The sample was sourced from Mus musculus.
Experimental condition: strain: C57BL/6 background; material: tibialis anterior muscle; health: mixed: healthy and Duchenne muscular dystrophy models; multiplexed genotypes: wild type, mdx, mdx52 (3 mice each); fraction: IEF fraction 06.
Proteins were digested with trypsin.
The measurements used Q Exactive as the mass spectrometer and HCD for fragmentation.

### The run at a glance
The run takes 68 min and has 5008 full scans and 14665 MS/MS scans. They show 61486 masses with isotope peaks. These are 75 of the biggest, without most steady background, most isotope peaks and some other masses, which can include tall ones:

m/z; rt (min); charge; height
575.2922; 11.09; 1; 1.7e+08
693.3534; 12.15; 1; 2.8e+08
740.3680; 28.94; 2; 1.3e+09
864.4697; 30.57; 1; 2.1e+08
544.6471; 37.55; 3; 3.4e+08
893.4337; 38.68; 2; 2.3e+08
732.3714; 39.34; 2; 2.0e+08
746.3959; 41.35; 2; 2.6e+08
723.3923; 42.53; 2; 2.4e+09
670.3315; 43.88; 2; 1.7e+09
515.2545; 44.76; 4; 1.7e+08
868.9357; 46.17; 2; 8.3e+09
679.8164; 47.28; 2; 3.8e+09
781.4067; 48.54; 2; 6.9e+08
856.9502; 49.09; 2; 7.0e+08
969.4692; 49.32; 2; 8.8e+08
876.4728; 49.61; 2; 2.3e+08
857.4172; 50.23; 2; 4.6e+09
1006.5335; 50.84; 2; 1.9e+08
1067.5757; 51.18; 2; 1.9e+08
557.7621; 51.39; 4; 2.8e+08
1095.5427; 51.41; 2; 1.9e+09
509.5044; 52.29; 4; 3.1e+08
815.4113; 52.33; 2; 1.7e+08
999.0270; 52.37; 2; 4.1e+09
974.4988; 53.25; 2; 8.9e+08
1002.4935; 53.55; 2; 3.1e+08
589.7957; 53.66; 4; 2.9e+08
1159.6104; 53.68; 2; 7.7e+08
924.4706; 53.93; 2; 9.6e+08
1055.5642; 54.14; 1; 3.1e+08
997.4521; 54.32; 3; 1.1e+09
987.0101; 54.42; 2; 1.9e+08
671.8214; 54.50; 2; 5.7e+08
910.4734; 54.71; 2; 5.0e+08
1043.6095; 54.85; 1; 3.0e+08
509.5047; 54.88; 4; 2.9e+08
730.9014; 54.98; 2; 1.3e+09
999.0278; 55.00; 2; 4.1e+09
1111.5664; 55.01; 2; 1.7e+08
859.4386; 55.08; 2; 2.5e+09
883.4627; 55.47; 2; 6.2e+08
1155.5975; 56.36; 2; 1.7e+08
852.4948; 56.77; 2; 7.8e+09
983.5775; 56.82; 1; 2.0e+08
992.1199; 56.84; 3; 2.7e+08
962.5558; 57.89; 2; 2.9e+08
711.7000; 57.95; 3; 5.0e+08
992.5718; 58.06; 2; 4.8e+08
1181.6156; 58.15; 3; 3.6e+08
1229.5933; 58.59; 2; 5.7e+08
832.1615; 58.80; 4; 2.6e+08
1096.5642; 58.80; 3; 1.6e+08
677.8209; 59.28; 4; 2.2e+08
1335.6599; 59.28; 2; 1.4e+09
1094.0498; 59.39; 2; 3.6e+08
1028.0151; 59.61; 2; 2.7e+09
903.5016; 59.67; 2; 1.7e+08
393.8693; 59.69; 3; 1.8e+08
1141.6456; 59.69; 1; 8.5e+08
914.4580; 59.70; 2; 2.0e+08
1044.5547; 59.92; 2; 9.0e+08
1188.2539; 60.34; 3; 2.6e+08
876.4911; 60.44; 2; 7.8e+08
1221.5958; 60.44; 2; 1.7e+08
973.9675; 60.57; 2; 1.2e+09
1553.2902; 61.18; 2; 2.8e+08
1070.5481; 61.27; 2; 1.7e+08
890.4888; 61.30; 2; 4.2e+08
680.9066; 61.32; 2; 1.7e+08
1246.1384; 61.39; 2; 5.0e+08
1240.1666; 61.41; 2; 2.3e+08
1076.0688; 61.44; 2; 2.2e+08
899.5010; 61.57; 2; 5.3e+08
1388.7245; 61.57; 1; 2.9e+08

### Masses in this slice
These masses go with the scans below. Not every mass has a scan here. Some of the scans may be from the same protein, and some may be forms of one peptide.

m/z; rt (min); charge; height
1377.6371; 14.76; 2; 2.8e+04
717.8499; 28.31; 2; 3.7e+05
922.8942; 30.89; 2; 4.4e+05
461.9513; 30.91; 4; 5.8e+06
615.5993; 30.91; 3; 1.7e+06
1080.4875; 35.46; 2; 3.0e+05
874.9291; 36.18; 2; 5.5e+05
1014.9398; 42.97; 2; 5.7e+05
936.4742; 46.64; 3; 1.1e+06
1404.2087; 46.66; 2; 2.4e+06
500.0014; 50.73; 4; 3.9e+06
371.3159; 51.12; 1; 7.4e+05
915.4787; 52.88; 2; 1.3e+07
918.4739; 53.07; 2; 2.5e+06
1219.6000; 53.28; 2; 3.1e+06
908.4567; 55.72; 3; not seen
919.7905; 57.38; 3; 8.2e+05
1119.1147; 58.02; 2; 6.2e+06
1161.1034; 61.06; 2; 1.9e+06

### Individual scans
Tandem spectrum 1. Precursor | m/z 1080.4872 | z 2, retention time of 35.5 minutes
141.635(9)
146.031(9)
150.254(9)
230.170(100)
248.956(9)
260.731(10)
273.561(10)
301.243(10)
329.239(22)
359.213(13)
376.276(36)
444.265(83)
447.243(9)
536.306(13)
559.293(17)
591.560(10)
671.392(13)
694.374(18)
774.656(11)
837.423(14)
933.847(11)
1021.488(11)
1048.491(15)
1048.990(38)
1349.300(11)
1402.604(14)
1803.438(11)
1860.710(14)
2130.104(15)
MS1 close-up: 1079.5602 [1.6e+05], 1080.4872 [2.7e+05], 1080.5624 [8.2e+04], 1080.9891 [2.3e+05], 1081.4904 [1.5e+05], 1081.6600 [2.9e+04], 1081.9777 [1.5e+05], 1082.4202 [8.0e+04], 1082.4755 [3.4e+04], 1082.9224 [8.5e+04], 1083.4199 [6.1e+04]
Rank 1: [+229.1629]-VDINC[+57.0215]EDM[+15.9949]EDGTC[+57.0215]K[+229.1629]
Probability correct: 0.90
Interpreted peaks: 376.276 = y1; 536.306 = y2; 694.374 = y4; 329.239 = b1; 444.265 = b2; 671.392 = b4; 1021.488 = y7-64; 1402.604 = b10-64; 301.243 = a1; 1048.491 = precursor-64^2+; 230.170 = whole tag

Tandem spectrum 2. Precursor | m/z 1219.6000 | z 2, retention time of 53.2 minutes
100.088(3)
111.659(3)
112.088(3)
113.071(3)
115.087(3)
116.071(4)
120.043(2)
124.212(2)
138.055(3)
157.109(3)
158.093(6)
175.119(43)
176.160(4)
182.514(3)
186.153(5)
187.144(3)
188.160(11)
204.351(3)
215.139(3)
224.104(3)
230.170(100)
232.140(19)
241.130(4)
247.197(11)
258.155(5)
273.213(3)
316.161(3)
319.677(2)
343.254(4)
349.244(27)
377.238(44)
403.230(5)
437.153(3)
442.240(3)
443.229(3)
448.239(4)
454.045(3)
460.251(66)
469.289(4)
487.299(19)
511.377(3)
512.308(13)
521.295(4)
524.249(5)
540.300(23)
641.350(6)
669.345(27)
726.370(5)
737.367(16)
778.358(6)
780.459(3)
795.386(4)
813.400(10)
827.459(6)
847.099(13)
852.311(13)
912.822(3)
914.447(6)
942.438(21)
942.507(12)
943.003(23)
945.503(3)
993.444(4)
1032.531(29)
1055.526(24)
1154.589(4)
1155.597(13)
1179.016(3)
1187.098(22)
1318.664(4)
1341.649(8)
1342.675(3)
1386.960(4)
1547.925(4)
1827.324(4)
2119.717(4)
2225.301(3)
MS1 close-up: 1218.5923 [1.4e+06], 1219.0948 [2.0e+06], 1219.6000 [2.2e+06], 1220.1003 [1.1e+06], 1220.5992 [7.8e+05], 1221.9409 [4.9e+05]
Rank 1: [+229.1629]-FYEGSELVADSGVTIDTTM[+15.9949]R via the M+2 peak
Probability correct: 0.99
Interpreted peaks: 175.119 = y1; 524.249 = y4; 377.238 = b1; 540.300 = b2; 669.345 = b3; 726.370 = b4; 813.400 = b5; 942.438 = b6; 1055.526 = b7; 1154.589 = b8; 157.109 = y1-18; 158.093 = y1-17; 258.155 = y2-64; 460.251 = y4-64; 945.503 = y9-64; 1032.531 = y10-64; 795.386 = b5-18; 349.244 = a1; 512.308 = a2; 641.350 = a3; 914.447 = a6; 112.088 = R-17 immonium; 230.170 = whole tag; 1155.597 = b8 isotope

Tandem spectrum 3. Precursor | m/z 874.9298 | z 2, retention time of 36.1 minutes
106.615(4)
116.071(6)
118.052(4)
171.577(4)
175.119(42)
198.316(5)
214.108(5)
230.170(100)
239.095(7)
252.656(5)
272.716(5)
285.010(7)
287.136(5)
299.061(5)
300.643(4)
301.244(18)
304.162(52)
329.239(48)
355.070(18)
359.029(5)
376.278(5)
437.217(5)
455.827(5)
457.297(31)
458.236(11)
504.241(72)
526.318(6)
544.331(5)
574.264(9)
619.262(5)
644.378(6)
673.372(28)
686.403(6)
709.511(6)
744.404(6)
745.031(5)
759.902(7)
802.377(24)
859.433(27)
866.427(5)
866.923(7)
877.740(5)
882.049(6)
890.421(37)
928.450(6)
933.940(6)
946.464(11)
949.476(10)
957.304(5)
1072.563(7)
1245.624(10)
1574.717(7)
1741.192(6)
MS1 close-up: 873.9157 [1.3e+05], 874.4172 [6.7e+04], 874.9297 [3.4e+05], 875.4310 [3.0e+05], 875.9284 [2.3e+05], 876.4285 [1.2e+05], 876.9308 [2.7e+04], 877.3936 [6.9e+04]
Rank 1: [+229.1629]-VQSEADSLADAEER
Probability correct: 0.99
Interpreted peaks: 175.119 = y1; 304.162 = y2; 504.241 = y4; 619.262 = y5; 890.421 = y8; 329.239 = b1; 457.297 = b2; 544.331 = b3; 673.372 = b4; 744.404 = b5; 859.433 = b6; 946.464 = b7; 1245.624 = b10; 1574.717 = b13; 287.136 = y2-17; 526.318 = b3-18; 928.450 = b7-18; 301.244 = a1; 866.427 = precursor-17^2+; 230.170 = whole tag; 866.923 = precursor-17^2+ isotope

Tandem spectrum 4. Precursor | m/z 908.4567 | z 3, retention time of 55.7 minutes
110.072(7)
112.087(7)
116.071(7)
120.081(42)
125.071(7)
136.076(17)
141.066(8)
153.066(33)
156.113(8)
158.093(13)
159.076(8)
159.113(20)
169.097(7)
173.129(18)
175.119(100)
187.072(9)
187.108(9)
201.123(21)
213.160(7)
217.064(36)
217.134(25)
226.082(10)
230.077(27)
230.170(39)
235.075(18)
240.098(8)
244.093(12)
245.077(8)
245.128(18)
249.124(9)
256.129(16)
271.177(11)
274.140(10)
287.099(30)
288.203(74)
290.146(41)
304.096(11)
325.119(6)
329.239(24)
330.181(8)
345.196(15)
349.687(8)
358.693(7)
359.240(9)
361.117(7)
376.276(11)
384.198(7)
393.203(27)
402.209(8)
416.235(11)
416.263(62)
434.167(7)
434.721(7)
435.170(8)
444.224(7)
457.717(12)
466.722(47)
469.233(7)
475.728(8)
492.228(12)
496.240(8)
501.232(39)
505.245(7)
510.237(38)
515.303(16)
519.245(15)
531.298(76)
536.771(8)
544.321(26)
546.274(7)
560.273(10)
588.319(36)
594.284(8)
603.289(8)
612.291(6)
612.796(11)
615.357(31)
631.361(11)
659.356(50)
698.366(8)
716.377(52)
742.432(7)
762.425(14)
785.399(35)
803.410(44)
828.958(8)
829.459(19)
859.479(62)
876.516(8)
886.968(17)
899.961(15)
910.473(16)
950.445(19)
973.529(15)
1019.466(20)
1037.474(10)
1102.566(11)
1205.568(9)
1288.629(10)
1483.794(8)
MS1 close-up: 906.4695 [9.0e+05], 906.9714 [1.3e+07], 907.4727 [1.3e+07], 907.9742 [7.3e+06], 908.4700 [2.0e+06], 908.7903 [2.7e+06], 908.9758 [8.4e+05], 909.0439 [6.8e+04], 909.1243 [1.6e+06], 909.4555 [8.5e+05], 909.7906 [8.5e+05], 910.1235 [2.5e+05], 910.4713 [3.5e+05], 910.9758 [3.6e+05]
Rank 1: [+229.1629]-VSN[+0.9840]GAGSM[+15.9949]SVSLVADENPFAQGALR
Probability correct: 0.98
Interpreted peaks: 175.119 = y1; 288.203 = y2; 359.240 = y3; 544.321 = y5; 615.357 = y6; 762.425 = y7; 859.479 = y8; 973.529 = y9; 1102.566 = y10; 1288.629 = y12; 329.239 = b1; 531.298 = b3; 588.319 = b4; 659.356 = b5; 716.377 = b6; 803.410 = b7; 950.445 = b8; 1037.474 = b9; 158.093 = y1-17; 271.177 = y2-17; 698.366 = b6-18; 785.399 = b7-18; 1019.466 = b9-18; 1205.568 = b11-18; 631.361 = a5; 159.076 = internal AD-28; 159.113 = internal SV-28; 169.097 = internal SV-18; 173.129 = internal SL-28; 187.072 = internal AD; 187.108 = internal SV; 201.123 = internal SL; 213.160 = internal LV; 217.064 = internal SM[+15.9949]-18; 217.134 = internal PF-28; 226.082 = internal EN-18; 235.075 = internal SM[+15.9949]; 244.093 = internal EN; 245.077 = internal DE; 245.128 = internal PF; 256.129 = internal SVS-18; 274.140 = internal SVS; 444.224 = internal PFAQ; 112.087 = R-17 immonium; 120.081 = F immonium; 230.170 = whole tag

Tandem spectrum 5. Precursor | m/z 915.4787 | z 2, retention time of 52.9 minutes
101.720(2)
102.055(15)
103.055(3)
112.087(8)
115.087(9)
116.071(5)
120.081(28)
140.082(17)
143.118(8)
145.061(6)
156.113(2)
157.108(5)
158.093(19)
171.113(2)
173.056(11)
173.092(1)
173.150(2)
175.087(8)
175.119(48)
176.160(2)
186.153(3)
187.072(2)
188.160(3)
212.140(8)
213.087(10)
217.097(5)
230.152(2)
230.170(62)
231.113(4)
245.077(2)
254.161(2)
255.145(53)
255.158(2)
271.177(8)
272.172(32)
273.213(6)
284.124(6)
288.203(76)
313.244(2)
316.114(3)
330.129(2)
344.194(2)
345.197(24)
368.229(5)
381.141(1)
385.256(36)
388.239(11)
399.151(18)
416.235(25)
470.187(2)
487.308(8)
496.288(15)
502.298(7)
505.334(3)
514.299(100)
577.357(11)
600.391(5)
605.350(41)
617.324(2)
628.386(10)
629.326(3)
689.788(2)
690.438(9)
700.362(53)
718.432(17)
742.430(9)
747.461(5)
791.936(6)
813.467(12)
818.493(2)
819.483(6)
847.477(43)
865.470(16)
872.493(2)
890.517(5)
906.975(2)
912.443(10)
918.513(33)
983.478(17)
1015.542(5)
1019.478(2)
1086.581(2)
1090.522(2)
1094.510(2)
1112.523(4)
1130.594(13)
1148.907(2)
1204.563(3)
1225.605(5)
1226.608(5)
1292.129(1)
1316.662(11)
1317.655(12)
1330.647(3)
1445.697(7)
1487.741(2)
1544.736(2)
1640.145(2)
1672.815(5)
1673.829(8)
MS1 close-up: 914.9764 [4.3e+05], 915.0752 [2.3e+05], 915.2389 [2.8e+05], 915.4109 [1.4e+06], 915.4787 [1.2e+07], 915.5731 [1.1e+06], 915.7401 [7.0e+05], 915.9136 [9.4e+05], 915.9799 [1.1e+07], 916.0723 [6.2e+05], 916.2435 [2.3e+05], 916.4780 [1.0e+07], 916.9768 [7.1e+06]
Rank 1: [+229.1629]-FK[+100.0160]LEAPDADELPR
Probability correct: 0.90
Interpreted peaks: 175.119 = y1; 272.172 = y2; 385.256 = y3; 514.299 = y4; 629.326 = y5; 700.362 = y6; 912.443 = y8; 983.478 = y9; 1112.523 = y10; 1225.605 = y11; 605.350 = b2; 718.432 = b3; 847.477 = b4; 918.513 = b5; 1130.594 = b7; 1316.662 = b9; 1445.697 = b10; 157.108 = y1-18; 158.093 = y1-17; 254.161 = y2-18; 255.145 = y2-17; 368.229 = y3-17; 496.288 = y4-18; 1094.510 = y10-18; 577.357 = a2; 690.438 = a3; 819.483 = a4; 890.517 = a5; 187.072 = internal DA; 213.087 = internal PD; 245.077 = internal DE; 284.124 = internal APD; 316.114 = internal ADE; 399.151 = internal PDAD; 102.055 = E immonium; 112.087 = R-17 immonium; 120.081 = F immonium; 230.170 = whole tag; 1226.608 = y11 isotope; 1317.655 = b9 isotope

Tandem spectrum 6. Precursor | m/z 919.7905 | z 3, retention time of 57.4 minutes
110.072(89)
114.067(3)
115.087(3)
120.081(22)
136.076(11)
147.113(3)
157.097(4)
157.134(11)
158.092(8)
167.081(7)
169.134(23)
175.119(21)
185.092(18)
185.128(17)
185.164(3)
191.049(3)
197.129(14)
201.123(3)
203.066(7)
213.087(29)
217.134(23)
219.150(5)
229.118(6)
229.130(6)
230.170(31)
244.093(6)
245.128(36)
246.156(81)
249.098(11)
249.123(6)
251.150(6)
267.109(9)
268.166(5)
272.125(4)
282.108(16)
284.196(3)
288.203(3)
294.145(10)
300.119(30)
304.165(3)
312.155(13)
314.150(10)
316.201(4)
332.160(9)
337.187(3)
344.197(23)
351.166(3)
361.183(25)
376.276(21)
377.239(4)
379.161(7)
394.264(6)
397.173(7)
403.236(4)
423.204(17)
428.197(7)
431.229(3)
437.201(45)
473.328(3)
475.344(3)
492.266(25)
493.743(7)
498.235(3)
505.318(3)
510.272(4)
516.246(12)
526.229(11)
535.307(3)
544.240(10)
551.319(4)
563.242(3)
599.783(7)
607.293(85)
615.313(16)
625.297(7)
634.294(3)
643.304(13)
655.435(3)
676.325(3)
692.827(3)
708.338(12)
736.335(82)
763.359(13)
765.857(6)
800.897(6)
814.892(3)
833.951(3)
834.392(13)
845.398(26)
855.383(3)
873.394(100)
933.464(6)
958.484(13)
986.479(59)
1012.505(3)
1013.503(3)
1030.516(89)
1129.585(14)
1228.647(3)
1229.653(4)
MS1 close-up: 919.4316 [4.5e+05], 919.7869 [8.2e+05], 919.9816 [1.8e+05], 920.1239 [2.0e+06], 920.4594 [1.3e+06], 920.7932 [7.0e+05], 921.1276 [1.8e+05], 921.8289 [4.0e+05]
Rank 1: [+229.1629]-FN[+0.9840]DEHIPDSPFVVPVASLSDDAR
Probability correct: 0.99
Interpreted peaks: 175.119 = y1; 246.156 = y2; 361.183 = y3; 563.242 = y5; 676.325 = y6; 763.359 = y7; 834.392 = y8; 933.464 = y9; 1030.516 = y10; 1129.585 = y11; 1228.647 = y12; 377.239 = b1; 492.266 = b2; 607.293 = b3; 736.335 = b4; 873.394 = b5; 437.201 = b5^2+; 986.479 = b6; 493.743 = b6^2+; 599.783 = b8^2+; 643.304 = b9^2+; 814.892 = b12^2+; 158.092 = y1-17; 229.130 = y2-17; 1012.505 = y10-18; 855.383 = b5-18; 428.197 = b5-18^2+; 634.294 = b9-18^2+; 708.338 = a4; 845.398 = a5; 958.484 = a6; 157.097 = internal SP-28; 167.081 = internal SP-18; 169.134 = internal VP-28; 185.092 = internal SP; 197.129 = internal VP; 201.123 = internal SL; 203.066 = internal DS; 213.087 = internal PD; 217.134 = internal PF-28; 245.128 = internal PF; 249.098 = internal EH-18; 251.150 = internal HI; 267.109 = internal EH; 268.166 = internal PVA; 282.108 = internal PDS-18; 300.119 = internal PDS; 314.150 = internal SPF-18; 332.160 = internal SPF; 344.197 = internal PFV; 397.173 = internal PDSP; 431.229 = internal SPFV; 544.240 = internal PDSPF; 110.072 = H immonium; 120.081 = F immonium; 230.170 = whole tag; 1013.503 = y10-18 isotope; 1229.653 = y12 isotope

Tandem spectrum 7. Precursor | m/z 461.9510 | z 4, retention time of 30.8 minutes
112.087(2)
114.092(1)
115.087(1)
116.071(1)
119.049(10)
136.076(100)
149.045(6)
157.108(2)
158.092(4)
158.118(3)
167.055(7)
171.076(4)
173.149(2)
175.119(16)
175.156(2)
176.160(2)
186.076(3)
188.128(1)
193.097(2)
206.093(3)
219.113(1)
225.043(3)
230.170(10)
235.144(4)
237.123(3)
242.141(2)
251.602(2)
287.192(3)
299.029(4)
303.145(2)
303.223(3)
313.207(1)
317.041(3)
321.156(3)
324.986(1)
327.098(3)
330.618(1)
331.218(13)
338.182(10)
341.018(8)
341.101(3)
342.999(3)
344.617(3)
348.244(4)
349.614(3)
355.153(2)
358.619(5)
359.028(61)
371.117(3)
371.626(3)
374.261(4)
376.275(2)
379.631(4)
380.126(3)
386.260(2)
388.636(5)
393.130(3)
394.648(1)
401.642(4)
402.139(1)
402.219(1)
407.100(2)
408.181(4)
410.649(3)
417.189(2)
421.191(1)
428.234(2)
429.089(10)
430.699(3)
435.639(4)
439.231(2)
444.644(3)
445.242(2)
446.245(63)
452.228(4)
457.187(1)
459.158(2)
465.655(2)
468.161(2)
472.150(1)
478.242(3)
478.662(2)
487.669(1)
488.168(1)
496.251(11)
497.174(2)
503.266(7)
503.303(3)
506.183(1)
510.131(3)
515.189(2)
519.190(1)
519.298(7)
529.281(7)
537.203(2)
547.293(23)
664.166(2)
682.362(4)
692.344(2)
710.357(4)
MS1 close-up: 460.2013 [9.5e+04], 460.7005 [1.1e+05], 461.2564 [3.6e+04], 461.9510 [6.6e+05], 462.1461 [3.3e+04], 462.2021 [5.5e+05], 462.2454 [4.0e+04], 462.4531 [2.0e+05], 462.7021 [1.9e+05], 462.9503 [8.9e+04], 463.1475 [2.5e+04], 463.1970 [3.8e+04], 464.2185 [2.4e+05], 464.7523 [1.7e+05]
Rank 1: [+229.1629]-TDTYVTDNGDGTYR with a calcium ion in place of two protons (+37.947 Da) (unlocalised)
Probability correct: 0.90
Interpreted peaks: 175.119 = y1; 338.182 = y2; 439.231 = y3; 496.251 = y4; 410.649 = y7^2+; 468.161 = y8^2+; 331.218 = b1; 446.245 = b2; 547.293 = b3; 710.357 = b4; 157.108 = y1-18; 158.092 = y1-17; 321.156 = y2-17; 478.242 = y4-18; 401.642 = y7-18^2+; 402.139 = y7-17^2+; 459.158 = y8-18^2+; 428.234 = b2-18; 529.281 = b3-18; 692.344 = b4-18; 303.223 = a1; 519.298 = a3; 682.362 = a4; 112.087 = R-17 immonium; 136.076 = Y immonium; 230.170 = whole tag

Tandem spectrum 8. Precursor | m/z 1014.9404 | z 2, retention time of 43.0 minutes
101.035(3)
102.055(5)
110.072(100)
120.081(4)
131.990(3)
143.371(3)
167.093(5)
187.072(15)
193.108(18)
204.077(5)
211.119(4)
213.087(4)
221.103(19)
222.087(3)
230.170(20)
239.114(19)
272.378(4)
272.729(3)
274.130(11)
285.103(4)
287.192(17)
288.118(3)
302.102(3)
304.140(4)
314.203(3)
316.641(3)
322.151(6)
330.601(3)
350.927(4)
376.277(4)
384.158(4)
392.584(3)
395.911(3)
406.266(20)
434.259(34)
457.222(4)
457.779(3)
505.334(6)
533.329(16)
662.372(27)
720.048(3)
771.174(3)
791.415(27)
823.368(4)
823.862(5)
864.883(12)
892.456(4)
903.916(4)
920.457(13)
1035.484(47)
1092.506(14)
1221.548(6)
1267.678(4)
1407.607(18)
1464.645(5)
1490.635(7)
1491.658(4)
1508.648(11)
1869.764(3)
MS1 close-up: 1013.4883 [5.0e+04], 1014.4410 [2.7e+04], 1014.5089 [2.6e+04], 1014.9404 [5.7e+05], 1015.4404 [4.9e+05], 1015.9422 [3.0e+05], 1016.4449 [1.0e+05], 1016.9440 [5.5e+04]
Rank 1: [+229.1629]-GFVEEEDGEGETHM[+15.9949]AF
Probability correct: 0.99
Interpreted peaks: 384.158 = y3; 287.192 = b1; 434.259 = b2; 533.329 = b3; 662.372 = b4; 791.415 = b5; 920.457 = b6; 1035.484 = b7; 1092.506 = b8; 1221.548 = b9; 1407.607 = b11; 1508.648 = b12; 823.368 = b13^2+; 457.222 = y4-64; 406.266 = a2; 505.334 = a3; 892.456 = a6; 187.072 = internal GE; 211.119 = internal TH-28; 221.103 = internal TH-18; 239.114 = internal TH; 285.103 = internal HM[+15.9949]; 288.118 = internal GET; 102.055 = E immonium; 110.072 = H immonium; 120.081 = F immonium; 230.170 = whole tag; 823.862 = b13^2+ isotope

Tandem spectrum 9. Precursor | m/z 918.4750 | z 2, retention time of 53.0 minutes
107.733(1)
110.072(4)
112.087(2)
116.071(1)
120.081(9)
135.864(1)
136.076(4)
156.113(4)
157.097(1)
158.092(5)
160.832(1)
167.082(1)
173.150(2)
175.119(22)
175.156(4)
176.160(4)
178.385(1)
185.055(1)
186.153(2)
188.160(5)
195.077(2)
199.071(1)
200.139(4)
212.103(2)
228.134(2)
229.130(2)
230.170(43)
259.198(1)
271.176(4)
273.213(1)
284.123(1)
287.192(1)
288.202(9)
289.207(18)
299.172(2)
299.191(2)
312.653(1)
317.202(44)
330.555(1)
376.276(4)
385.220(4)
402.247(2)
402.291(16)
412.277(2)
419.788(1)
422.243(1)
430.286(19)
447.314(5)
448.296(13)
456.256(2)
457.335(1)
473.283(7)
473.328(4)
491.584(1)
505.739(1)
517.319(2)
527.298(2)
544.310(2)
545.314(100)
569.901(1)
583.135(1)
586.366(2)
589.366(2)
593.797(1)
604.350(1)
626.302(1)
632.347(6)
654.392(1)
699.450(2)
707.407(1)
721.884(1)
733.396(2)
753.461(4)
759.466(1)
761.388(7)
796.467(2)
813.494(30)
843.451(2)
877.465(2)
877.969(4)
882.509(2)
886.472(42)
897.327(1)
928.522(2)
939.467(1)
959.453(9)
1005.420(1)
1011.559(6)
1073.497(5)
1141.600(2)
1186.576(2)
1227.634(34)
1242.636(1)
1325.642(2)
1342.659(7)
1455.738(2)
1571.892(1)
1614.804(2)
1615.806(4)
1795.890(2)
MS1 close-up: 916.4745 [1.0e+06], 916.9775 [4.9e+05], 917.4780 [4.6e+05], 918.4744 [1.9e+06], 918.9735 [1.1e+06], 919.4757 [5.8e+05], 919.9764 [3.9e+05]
Rank 1: [+229.1629]-SLN[+0.9840]SEM[+15.9949]DNILANLR
Probability correct: 0.99
Interpreted peaks: 175.119 = y1; 288.202 = y2; 402.247 = y3; 473.283 = y4; 586.366 = y5; 699.450 = y6; 813.494 = y7; 928.522 = y8; 317.202 = b1; 430.286 = b2; 545.314 = b3; 632.347 = b4; 761.388 = b5; 158.092 = y1-17; 271.176 = y2-17; 385.220 = y3-17; 456.256 = y4-17; 796.467 = y7-17; 1011.559 = y9-64; 593.797 = y10-18^2+; 1227.634 = y11-64; 1342.659 = y12-64; 1455.738 = y13-64; 412.277 = b2-18; 527.298 = b3-18; 959.453 = b7-64; 1073.497 = b8-64; 1186.576 = b9-64; 289.207 = a1; 402.291 = a2; 517.319 = a3; 604.350 = a4; 733.396 = a5; 886.472 = precursor-64^2+; 200.139 = internal NI-28; 228.134 = internal NI; 299.172 = internal LAN; 112.087 = R-17 immonium; 230.170 = whole tag

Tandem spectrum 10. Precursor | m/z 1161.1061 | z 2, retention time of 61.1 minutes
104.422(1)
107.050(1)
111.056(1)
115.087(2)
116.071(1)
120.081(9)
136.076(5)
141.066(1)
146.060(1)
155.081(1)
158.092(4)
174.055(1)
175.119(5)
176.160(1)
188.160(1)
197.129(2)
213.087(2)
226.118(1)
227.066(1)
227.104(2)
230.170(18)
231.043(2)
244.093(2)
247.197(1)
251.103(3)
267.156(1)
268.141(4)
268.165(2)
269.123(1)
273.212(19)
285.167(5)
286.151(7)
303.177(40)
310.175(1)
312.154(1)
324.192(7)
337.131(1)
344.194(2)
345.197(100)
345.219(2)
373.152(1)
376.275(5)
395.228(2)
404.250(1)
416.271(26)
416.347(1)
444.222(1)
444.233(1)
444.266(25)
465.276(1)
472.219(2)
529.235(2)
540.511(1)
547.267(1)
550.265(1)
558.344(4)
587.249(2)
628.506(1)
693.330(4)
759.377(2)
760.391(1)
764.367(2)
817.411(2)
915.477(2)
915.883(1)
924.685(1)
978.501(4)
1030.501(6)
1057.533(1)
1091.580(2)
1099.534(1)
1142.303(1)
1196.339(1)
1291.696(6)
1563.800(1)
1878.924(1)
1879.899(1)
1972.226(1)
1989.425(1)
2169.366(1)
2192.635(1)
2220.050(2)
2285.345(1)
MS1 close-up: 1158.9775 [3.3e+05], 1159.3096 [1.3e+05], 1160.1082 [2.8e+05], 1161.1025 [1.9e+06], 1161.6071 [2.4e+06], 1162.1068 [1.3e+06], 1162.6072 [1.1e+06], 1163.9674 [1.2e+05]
Rank 1: [+229.1629]-DVPW[+31.9898]GVDSLITLAFQDQR
Probability correct: 0.85
Close rivals: anything else (0.15)
Interpreted peaks: 175.119 = y1; 303.177 = y2; 693.330 = y5; 764.367 = y6; 978.501 = y8; 1091.580 = y9; 1291.696 = y11; 345.197 = b1; 444.266 = b2; 915.477 = b6; 1030.501 = b7; 158.092 = y1-17; 285.167 = y2-18; 286.151 = y2-17; 529.235 = y4-17; 1099.534 = b8-18; 416.271 = a2; 197.129 = internal VP; 244.093 = internal QD; 373.152 = internal PW[+31.9898]G; 472.219 = internal VPW[+31.9898]G; 587.249 = internal PW[+31.9898]GVD; 120.081 = F immonium; 230.170 = whole tag

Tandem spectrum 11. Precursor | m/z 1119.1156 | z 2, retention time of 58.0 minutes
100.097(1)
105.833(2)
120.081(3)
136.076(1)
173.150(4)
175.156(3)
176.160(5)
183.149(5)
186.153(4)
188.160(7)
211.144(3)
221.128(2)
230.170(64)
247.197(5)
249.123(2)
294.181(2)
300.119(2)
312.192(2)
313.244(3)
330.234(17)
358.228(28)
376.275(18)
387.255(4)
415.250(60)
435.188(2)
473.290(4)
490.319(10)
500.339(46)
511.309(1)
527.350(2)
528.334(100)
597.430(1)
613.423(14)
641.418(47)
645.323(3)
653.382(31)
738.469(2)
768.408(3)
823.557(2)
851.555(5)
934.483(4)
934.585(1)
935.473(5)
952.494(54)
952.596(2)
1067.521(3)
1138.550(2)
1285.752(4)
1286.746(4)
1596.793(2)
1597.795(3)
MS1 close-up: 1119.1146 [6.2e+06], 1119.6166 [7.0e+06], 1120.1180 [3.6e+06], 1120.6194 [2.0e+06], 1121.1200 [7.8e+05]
Rank 1: [+229.1629]-QGLLPLTFADPSDYNK[+229.1629]
Probability correct: 0.99
Interpreted peaks: 376.275 = y1; 490.319 = y2; 653.382 = y3; 768.408 = y4; 952.494 = y6; 1067.521 = y7; 1138.550 = y8; 358.228 = b1; 415.250 = b2; 528.334 = b3; 641.418 = b4; 738.469 = b5; 851.555 = b6; 952.596 = b7; 473.290 = y2-17; 934.483 = y6-18; 935.473 = y6-17; 511.309 = b3-17; 934.585 = b7-18; 330.234 = a1; 387.255 = a2; 500.339 = a3; 613.423 = a4; 823.557 = a6; 183.149 = internal LP-28; 211.144 = internal LP; 221.128 = internal TF-28; 249.123 = internal TF; 294.181 = internal PLT-18; 300.119 = internal DPS; 312.192 = internal PLT; 435.188 = internal TFAD; 645.323 = internal PLTFAD; 120.081 = F immonium; 136.076 = Y immonium; 230.170 = whole tag

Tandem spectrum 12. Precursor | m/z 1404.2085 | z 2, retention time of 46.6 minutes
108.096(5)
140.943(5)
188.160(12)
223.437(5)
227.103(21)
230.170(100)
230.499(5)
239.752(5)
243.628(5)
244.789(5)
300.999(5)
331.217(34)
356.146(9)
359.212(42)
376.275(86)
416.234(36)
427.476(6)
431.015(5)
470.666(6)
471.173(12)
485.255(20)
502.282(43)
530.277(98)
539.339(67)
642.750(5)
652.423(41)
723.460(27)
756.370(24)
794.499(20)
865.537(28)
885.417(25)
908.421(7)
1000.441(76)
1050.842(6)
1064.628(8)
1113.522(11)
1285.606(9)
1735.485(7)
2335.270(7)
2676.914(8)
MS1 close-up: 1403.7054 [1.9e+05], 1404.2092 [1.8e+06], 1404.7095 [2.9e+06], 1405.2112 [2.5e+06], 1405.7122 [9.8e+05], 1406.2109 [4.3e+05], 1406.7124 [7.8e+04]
Rank 1: [+229.1629]-EGNPEEDITADQTNAQAAALYK[+229.1629]
Probability correct: 0.99
Interpreted peaks: 376.275 = y1; 539.339 = y2; 652.423 = y3; 723.460 = y4; 794.499 = y5; 865.537 = y6; 1064.628 = y8; 359.212 = b1; 416.234 = b2; 530.277 = b3; 756.370 = b5; 885.417 = b6; 1000.441 = b7; 1113.522 = b8; 1285.606 = b10; 331.217 = a1; 502.282 = a3; 227.103 = internal PE; 356.146 = internal PEE; 471.173 = internal PEED; 230.170 = whole tag

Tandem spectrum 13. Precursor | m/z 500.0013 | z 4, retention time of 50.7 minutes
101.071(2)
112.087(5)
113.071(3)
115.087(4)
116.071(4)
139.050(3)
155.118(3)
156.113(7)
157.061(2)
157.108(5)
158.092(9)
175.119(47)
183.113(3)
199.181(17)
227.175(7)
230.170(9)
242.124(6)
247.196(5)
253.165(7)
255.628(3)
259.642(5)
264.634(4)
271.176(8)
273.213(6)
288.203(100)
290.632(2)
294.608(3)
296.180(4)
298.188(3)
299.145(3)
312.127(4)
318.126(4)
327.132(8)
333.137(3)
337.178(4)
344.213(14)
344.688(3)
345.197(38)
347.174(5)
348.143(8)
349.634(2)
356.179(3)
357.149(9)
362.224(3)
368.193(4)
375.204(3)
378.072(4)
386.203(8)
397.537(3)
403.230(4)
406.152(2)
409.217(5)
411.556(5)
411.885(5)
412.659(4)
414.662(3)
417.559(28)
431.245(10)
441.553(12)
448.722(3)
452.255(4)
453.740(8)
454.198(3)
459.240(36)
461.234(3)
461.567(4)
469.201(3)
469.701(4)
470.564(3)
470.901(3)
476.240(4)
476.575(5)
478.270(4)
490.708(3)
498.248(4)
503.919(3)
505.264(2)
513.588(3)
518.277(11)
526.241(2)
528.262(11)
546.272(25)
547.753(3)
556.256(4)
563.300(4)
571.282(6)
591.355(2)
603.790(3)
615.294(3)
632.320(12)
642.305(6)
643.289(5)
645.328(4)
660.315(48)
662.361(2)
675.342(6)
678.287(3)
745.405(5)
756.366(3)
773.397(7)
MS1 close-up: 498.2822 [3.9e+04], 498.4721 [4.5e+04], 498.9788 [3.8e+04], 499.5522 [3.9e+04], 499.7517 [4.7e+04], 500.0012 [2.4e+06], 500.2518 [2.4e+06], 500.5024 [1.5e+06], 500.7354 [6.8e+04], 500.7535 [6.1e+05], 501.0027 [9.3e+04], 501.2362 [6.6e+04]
Rank 1: [+229.1629]-DNSNIILLGDSQGDLR plus a calcium ion in place of two protons (+37.947 Da), site not determined
Probability correct: 0.90
Interpreted peaks: 175.119 = y1; 288.203 = y2; 403.230 = y3; 675.342 = y6; 414.662 = y7^2+; 556.256 = y10^2+; 345.197 = b1; 459.240 = b2; 546.272 = b3; 660.315 = b4; 773.397 = b5; 157.108 = y1-18; 158.092 = y1-17; 271.176 = y2-17; 386.203 = y3-17; 571.282 = y5-17; 406.152 = y7-17^2+; 490.708 = y9-18^2+; 603.790 = y11-18^2+; 528.262 = b3-18; 642.305 = b4-18; 643.289 = b4-17; 756.366 = b5-17; 431.245 = a2; 518.277 = a3; 632.320 = a4; 745.405 = a5; 199.181 = internal II-28; 227.175 = internal II; 101.071 = Q immonium; 112.087 = R-17 immonium; 230.170 = whole tag

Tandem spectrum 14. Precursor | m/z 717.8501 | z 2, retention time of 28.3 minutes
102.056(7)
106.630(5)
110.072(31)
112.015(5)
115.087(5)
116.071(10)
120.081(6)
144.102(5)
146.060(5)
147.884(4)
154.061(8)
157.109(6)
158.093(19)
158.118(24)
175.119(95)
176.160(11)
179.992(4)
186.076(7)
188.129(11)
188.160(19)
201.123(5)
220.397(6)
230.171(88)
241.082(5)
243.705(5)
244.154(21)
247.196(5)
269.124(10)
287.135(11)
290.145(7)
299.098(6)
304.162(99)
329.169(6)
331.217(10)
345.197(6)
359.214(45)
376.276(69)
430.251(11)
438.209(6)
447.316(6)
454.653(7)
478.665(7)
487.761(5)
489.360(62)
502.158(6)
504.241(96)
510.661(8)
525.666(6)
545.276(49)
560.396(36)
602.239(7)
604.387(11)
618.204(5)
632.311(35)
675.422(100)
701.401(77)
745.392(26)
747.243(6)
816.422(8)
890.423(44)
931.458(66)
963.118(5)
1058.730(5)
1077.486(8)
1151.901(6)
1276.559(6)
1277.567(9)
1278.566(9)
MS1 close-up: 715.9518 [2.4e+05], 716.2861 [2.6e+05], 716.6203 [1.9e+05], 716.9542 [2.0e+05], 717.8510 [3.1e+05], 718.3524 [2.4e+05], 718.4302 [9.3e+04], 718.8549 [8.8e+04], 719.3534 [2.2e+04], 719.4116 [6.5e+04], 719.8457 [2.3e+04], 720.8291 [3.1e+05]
Compared with scan 3, this peptide measures about 314.16 Da lighter. Shared peaks include that scan's y1, y2, y4 and y8. Shifted by that mass: that scan's b4 to 359.214 (b1 here), b5 to 430.251 (b2 here), b6 to 545.276 (b3 here), b7 to 632.311 (b4 here), b10 to 931.458 (b7 here).
Rank 1: [+229.1629]-EADSLADAEER
Probability correct: 0.99
Interpreted peaks: 175.119 = y1; 304.162 = y2; 504.241 = y4; 890.423 = y8; 359.214 = b1; 430.251 = b2; 545.276 = b3; 632.311 = b4; 745.392 = b5; 816.422 = b6; 931.458 = b7; 157.109 = y1-18; 158.093 = y1-17; 287.135 = y2-17; 602.239 = y5-17; 331.217 = a1; 201.123 = internal SL; 102.056 = E immonium; 230.171 = whole tag

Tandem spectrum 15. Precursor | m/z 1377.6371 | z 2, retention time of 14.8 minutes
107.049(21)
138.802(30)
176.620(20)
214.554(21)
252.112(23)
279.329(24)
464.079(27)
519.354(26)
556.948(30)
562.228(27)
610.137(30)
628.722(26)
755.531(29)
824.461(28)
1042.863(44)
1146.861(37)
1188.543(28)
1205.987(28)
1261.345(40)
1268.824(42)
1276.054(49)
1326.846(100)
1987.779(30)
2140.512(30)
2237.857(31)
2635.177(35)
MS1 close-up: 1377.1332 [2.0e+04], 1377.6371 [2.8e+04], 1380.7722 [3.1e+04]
Rank 1: not identified

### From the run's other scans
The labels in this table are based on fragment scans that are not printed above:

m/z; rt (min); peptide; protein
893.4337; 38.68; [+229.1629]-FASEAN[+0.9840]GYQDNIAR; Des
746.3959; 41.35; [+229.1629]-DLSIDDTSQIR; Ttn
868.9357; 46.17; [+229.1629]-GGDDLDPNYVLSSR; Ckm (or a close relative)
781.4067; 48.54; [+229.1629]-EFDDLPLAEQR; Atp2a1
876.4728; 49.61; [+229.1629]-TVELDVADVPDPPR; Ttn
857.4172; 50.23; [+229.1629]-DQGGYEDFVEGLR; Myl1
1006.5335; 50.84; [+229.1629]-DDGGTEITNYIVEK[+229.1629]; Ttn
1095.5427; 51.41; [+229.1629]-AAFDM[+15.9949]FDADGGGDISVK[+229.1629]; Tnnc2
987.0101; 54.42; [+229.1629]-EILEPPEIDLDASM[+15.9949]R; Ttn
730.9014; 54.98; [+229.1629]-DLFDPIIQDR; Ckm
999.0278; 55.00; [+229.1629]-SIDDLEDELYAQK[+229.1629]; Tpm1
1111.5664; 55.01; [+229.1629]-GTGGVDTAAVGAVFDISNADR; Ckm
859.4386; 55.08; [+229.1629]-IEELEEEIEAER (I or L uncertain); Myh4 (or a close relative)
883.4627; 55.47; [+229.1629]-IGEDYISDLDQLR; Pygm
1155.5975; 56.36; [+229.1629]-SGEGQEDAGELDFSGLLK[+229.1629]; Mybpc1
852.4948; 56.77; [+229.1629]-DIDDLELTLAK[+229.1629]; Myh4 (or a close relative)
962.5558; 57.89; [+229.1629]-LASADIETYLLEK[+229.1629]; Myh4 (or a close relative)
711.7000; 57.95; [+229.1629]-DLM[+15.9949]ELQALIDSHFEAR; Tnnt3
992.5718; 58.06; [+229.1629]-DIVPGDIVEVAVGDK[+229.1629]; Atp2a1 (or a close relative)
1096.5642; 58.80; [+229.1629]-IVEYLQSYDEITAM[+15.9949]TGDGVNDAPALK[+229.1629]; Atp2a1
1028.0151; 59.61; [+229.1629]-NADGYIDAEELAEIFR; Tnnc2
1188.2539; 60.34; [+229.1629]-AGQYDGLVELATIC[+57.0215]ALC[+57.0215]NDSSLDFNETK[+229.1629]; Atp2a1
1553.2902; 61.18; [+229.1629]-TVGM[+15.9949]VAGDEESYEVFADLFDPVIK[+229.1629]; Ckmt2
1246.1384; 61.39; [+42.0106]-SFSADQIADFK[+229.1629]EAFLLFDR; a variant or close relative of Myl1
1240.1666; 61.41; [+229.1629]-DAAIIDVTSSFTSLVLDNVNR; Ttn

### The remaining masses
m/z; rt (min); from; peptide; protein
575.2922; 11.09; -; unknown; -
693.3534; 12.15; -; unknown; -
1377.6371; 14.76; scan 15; unknown; -
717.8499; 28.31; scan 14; [+229.1629]-EADSLADAEER; Myh1 (or a close relative)
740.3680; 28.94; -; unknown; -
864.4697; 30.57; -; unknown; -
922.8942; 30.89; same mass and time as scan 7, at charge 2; [+229.1629]-TDTYVTDNGDGTYR and a calcium ion in place of two protons (+37.947 Da), position not fixed by the fragments; Flnc
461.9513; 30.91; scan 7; [+229.1629]-TDTYVTDNGDGTYR with a calcium ion in place of two protons (+37.947 Da); the site is not settled; Flnc
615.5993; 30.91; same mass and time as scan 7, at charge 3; [+229.1629]-TDTYVTDNGDGTYR with a calcium ion in place of two protons (+37.947 Da); the site is not settled; Flnc
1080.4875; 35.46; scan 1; [+229.1629]-VDINC[+57.0215]EDM[+15.9949]EDGTC[+57.0215]K[+229.1629]; Flnc
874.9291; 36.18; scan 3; [+229.1629]-VQSEADSLADAEER; Myh1 (or a close relative)
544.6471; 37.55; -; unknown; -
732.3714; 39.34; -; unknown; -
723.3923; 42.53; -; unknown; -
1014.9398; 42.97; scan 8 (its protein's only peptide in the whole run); [+229.1629]-GFVEEEDGEGETHM[+15.9949]AF; Synm (rests on one peptide)
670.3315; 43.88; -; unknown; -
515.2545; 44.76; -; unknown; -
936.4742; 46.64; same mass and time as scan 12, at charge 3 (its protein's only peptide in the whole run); [+229.1629]-EGNPEEDITADQTNAQAAALYK[+229.1629]; Capg (rests on one peptide)
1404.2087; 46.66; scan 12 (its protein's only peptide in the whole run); [+229.1629]-EGNPEEDITADQTNAQAAALYK[+229.1629]; Capg (rests on one peptide)
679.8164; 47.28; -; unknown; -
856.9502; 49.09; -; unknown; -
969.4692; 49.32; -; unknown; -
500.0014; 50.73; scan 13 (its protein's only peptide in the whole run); [+229.1629]-DNSNIILLGDSQGDLR with a calcium ion in place of two protons (+37.947 Da) (unlocalised); Nt5c3a (rests on one peptide)
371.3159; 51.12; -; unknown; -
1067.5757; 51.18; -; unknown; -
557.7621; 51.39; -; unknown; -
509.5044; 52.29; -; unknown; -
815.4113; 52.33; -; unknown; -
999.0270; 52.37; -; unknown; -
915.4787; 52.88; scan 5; [+229.1629]-FK[+100.0160]LEAPDADELPR; Aco2
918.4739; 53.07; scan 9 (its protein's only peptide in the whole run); [+229.1629]-SLN[+0.9840]SEM[+15.9949]DNILANLR; Hadha (rests on one peptide)
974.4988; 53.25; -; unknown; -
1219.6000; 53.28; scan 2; [+229.1629]-FYEGSELVADSGVTIDTTM[+15.9949]R via the M+2 peak; Thbs4
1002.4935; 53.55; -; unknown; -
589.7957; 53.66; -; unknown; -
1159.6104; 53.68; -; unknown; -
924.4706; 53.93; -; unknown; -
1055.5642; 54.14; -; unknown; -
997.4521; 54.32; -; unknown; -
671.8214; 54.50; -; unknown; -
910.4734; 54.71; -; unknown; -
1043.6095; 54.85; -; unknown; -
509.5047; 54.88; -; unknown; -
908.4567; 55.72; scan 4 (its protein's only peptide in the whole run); [+229.1629]-VSN[+0.9840]GAGSM[+15.9949]SVSLVADENPFAQGALR; Gsn (rests on one peptide)
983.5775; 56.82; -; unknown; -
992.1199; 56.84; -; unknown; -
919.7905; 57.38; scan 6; [+229.1629]-FN[+0.9840]DEHIPDSPFVVPVASLSDDAR; Flnc
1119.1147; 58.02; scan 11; [+229.1629]-QGLLPLTFADPSDYNK[+229.1629]; Aco2
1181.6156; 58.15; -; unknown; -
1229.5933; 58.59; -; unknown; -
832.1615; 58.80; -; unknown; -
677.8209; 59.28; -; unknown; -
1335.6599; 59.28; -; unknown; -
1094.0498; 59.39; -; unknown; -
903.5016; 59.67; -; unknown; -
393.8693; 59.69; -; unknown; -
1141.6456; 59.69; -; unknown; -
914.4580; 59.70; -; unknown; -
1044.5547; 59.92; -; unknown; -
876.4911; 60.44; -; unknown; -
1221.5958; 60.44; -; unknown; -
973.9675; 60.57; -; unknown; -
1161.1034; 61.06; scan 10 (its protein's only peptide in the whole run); [+229.1629]-DVPW[+31.9898]GVDSLITLAFQDQR; Fscn1 (rests on one peptide)
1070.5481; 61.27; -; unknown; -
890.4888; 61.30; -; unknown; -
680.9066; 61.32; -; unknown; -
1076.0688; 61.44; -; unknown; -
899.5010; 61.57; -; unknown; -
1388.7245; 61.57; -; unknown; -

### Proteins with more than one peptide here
- Scans 1, 6 and 7: 3 peptides of Filamin-C (Flnc, Q8VHX6). These scans cover residues 1301-1314, 2085-2098 and 2388-2410 of its 2726 residues.
- Scans 3 and 14: 2 peptides of Myosin-1 (Myh1, Q5SX40). These scans cover residues 898-911 of its 1942 residues. Each could also come from a close relative.
- Scans 5 and 11: 2 peptides of Aconitate hydratase, mitochondrial (Aco2, Q99KI0). These scans cover residues 522-534 and 702-717 of its 780 residues.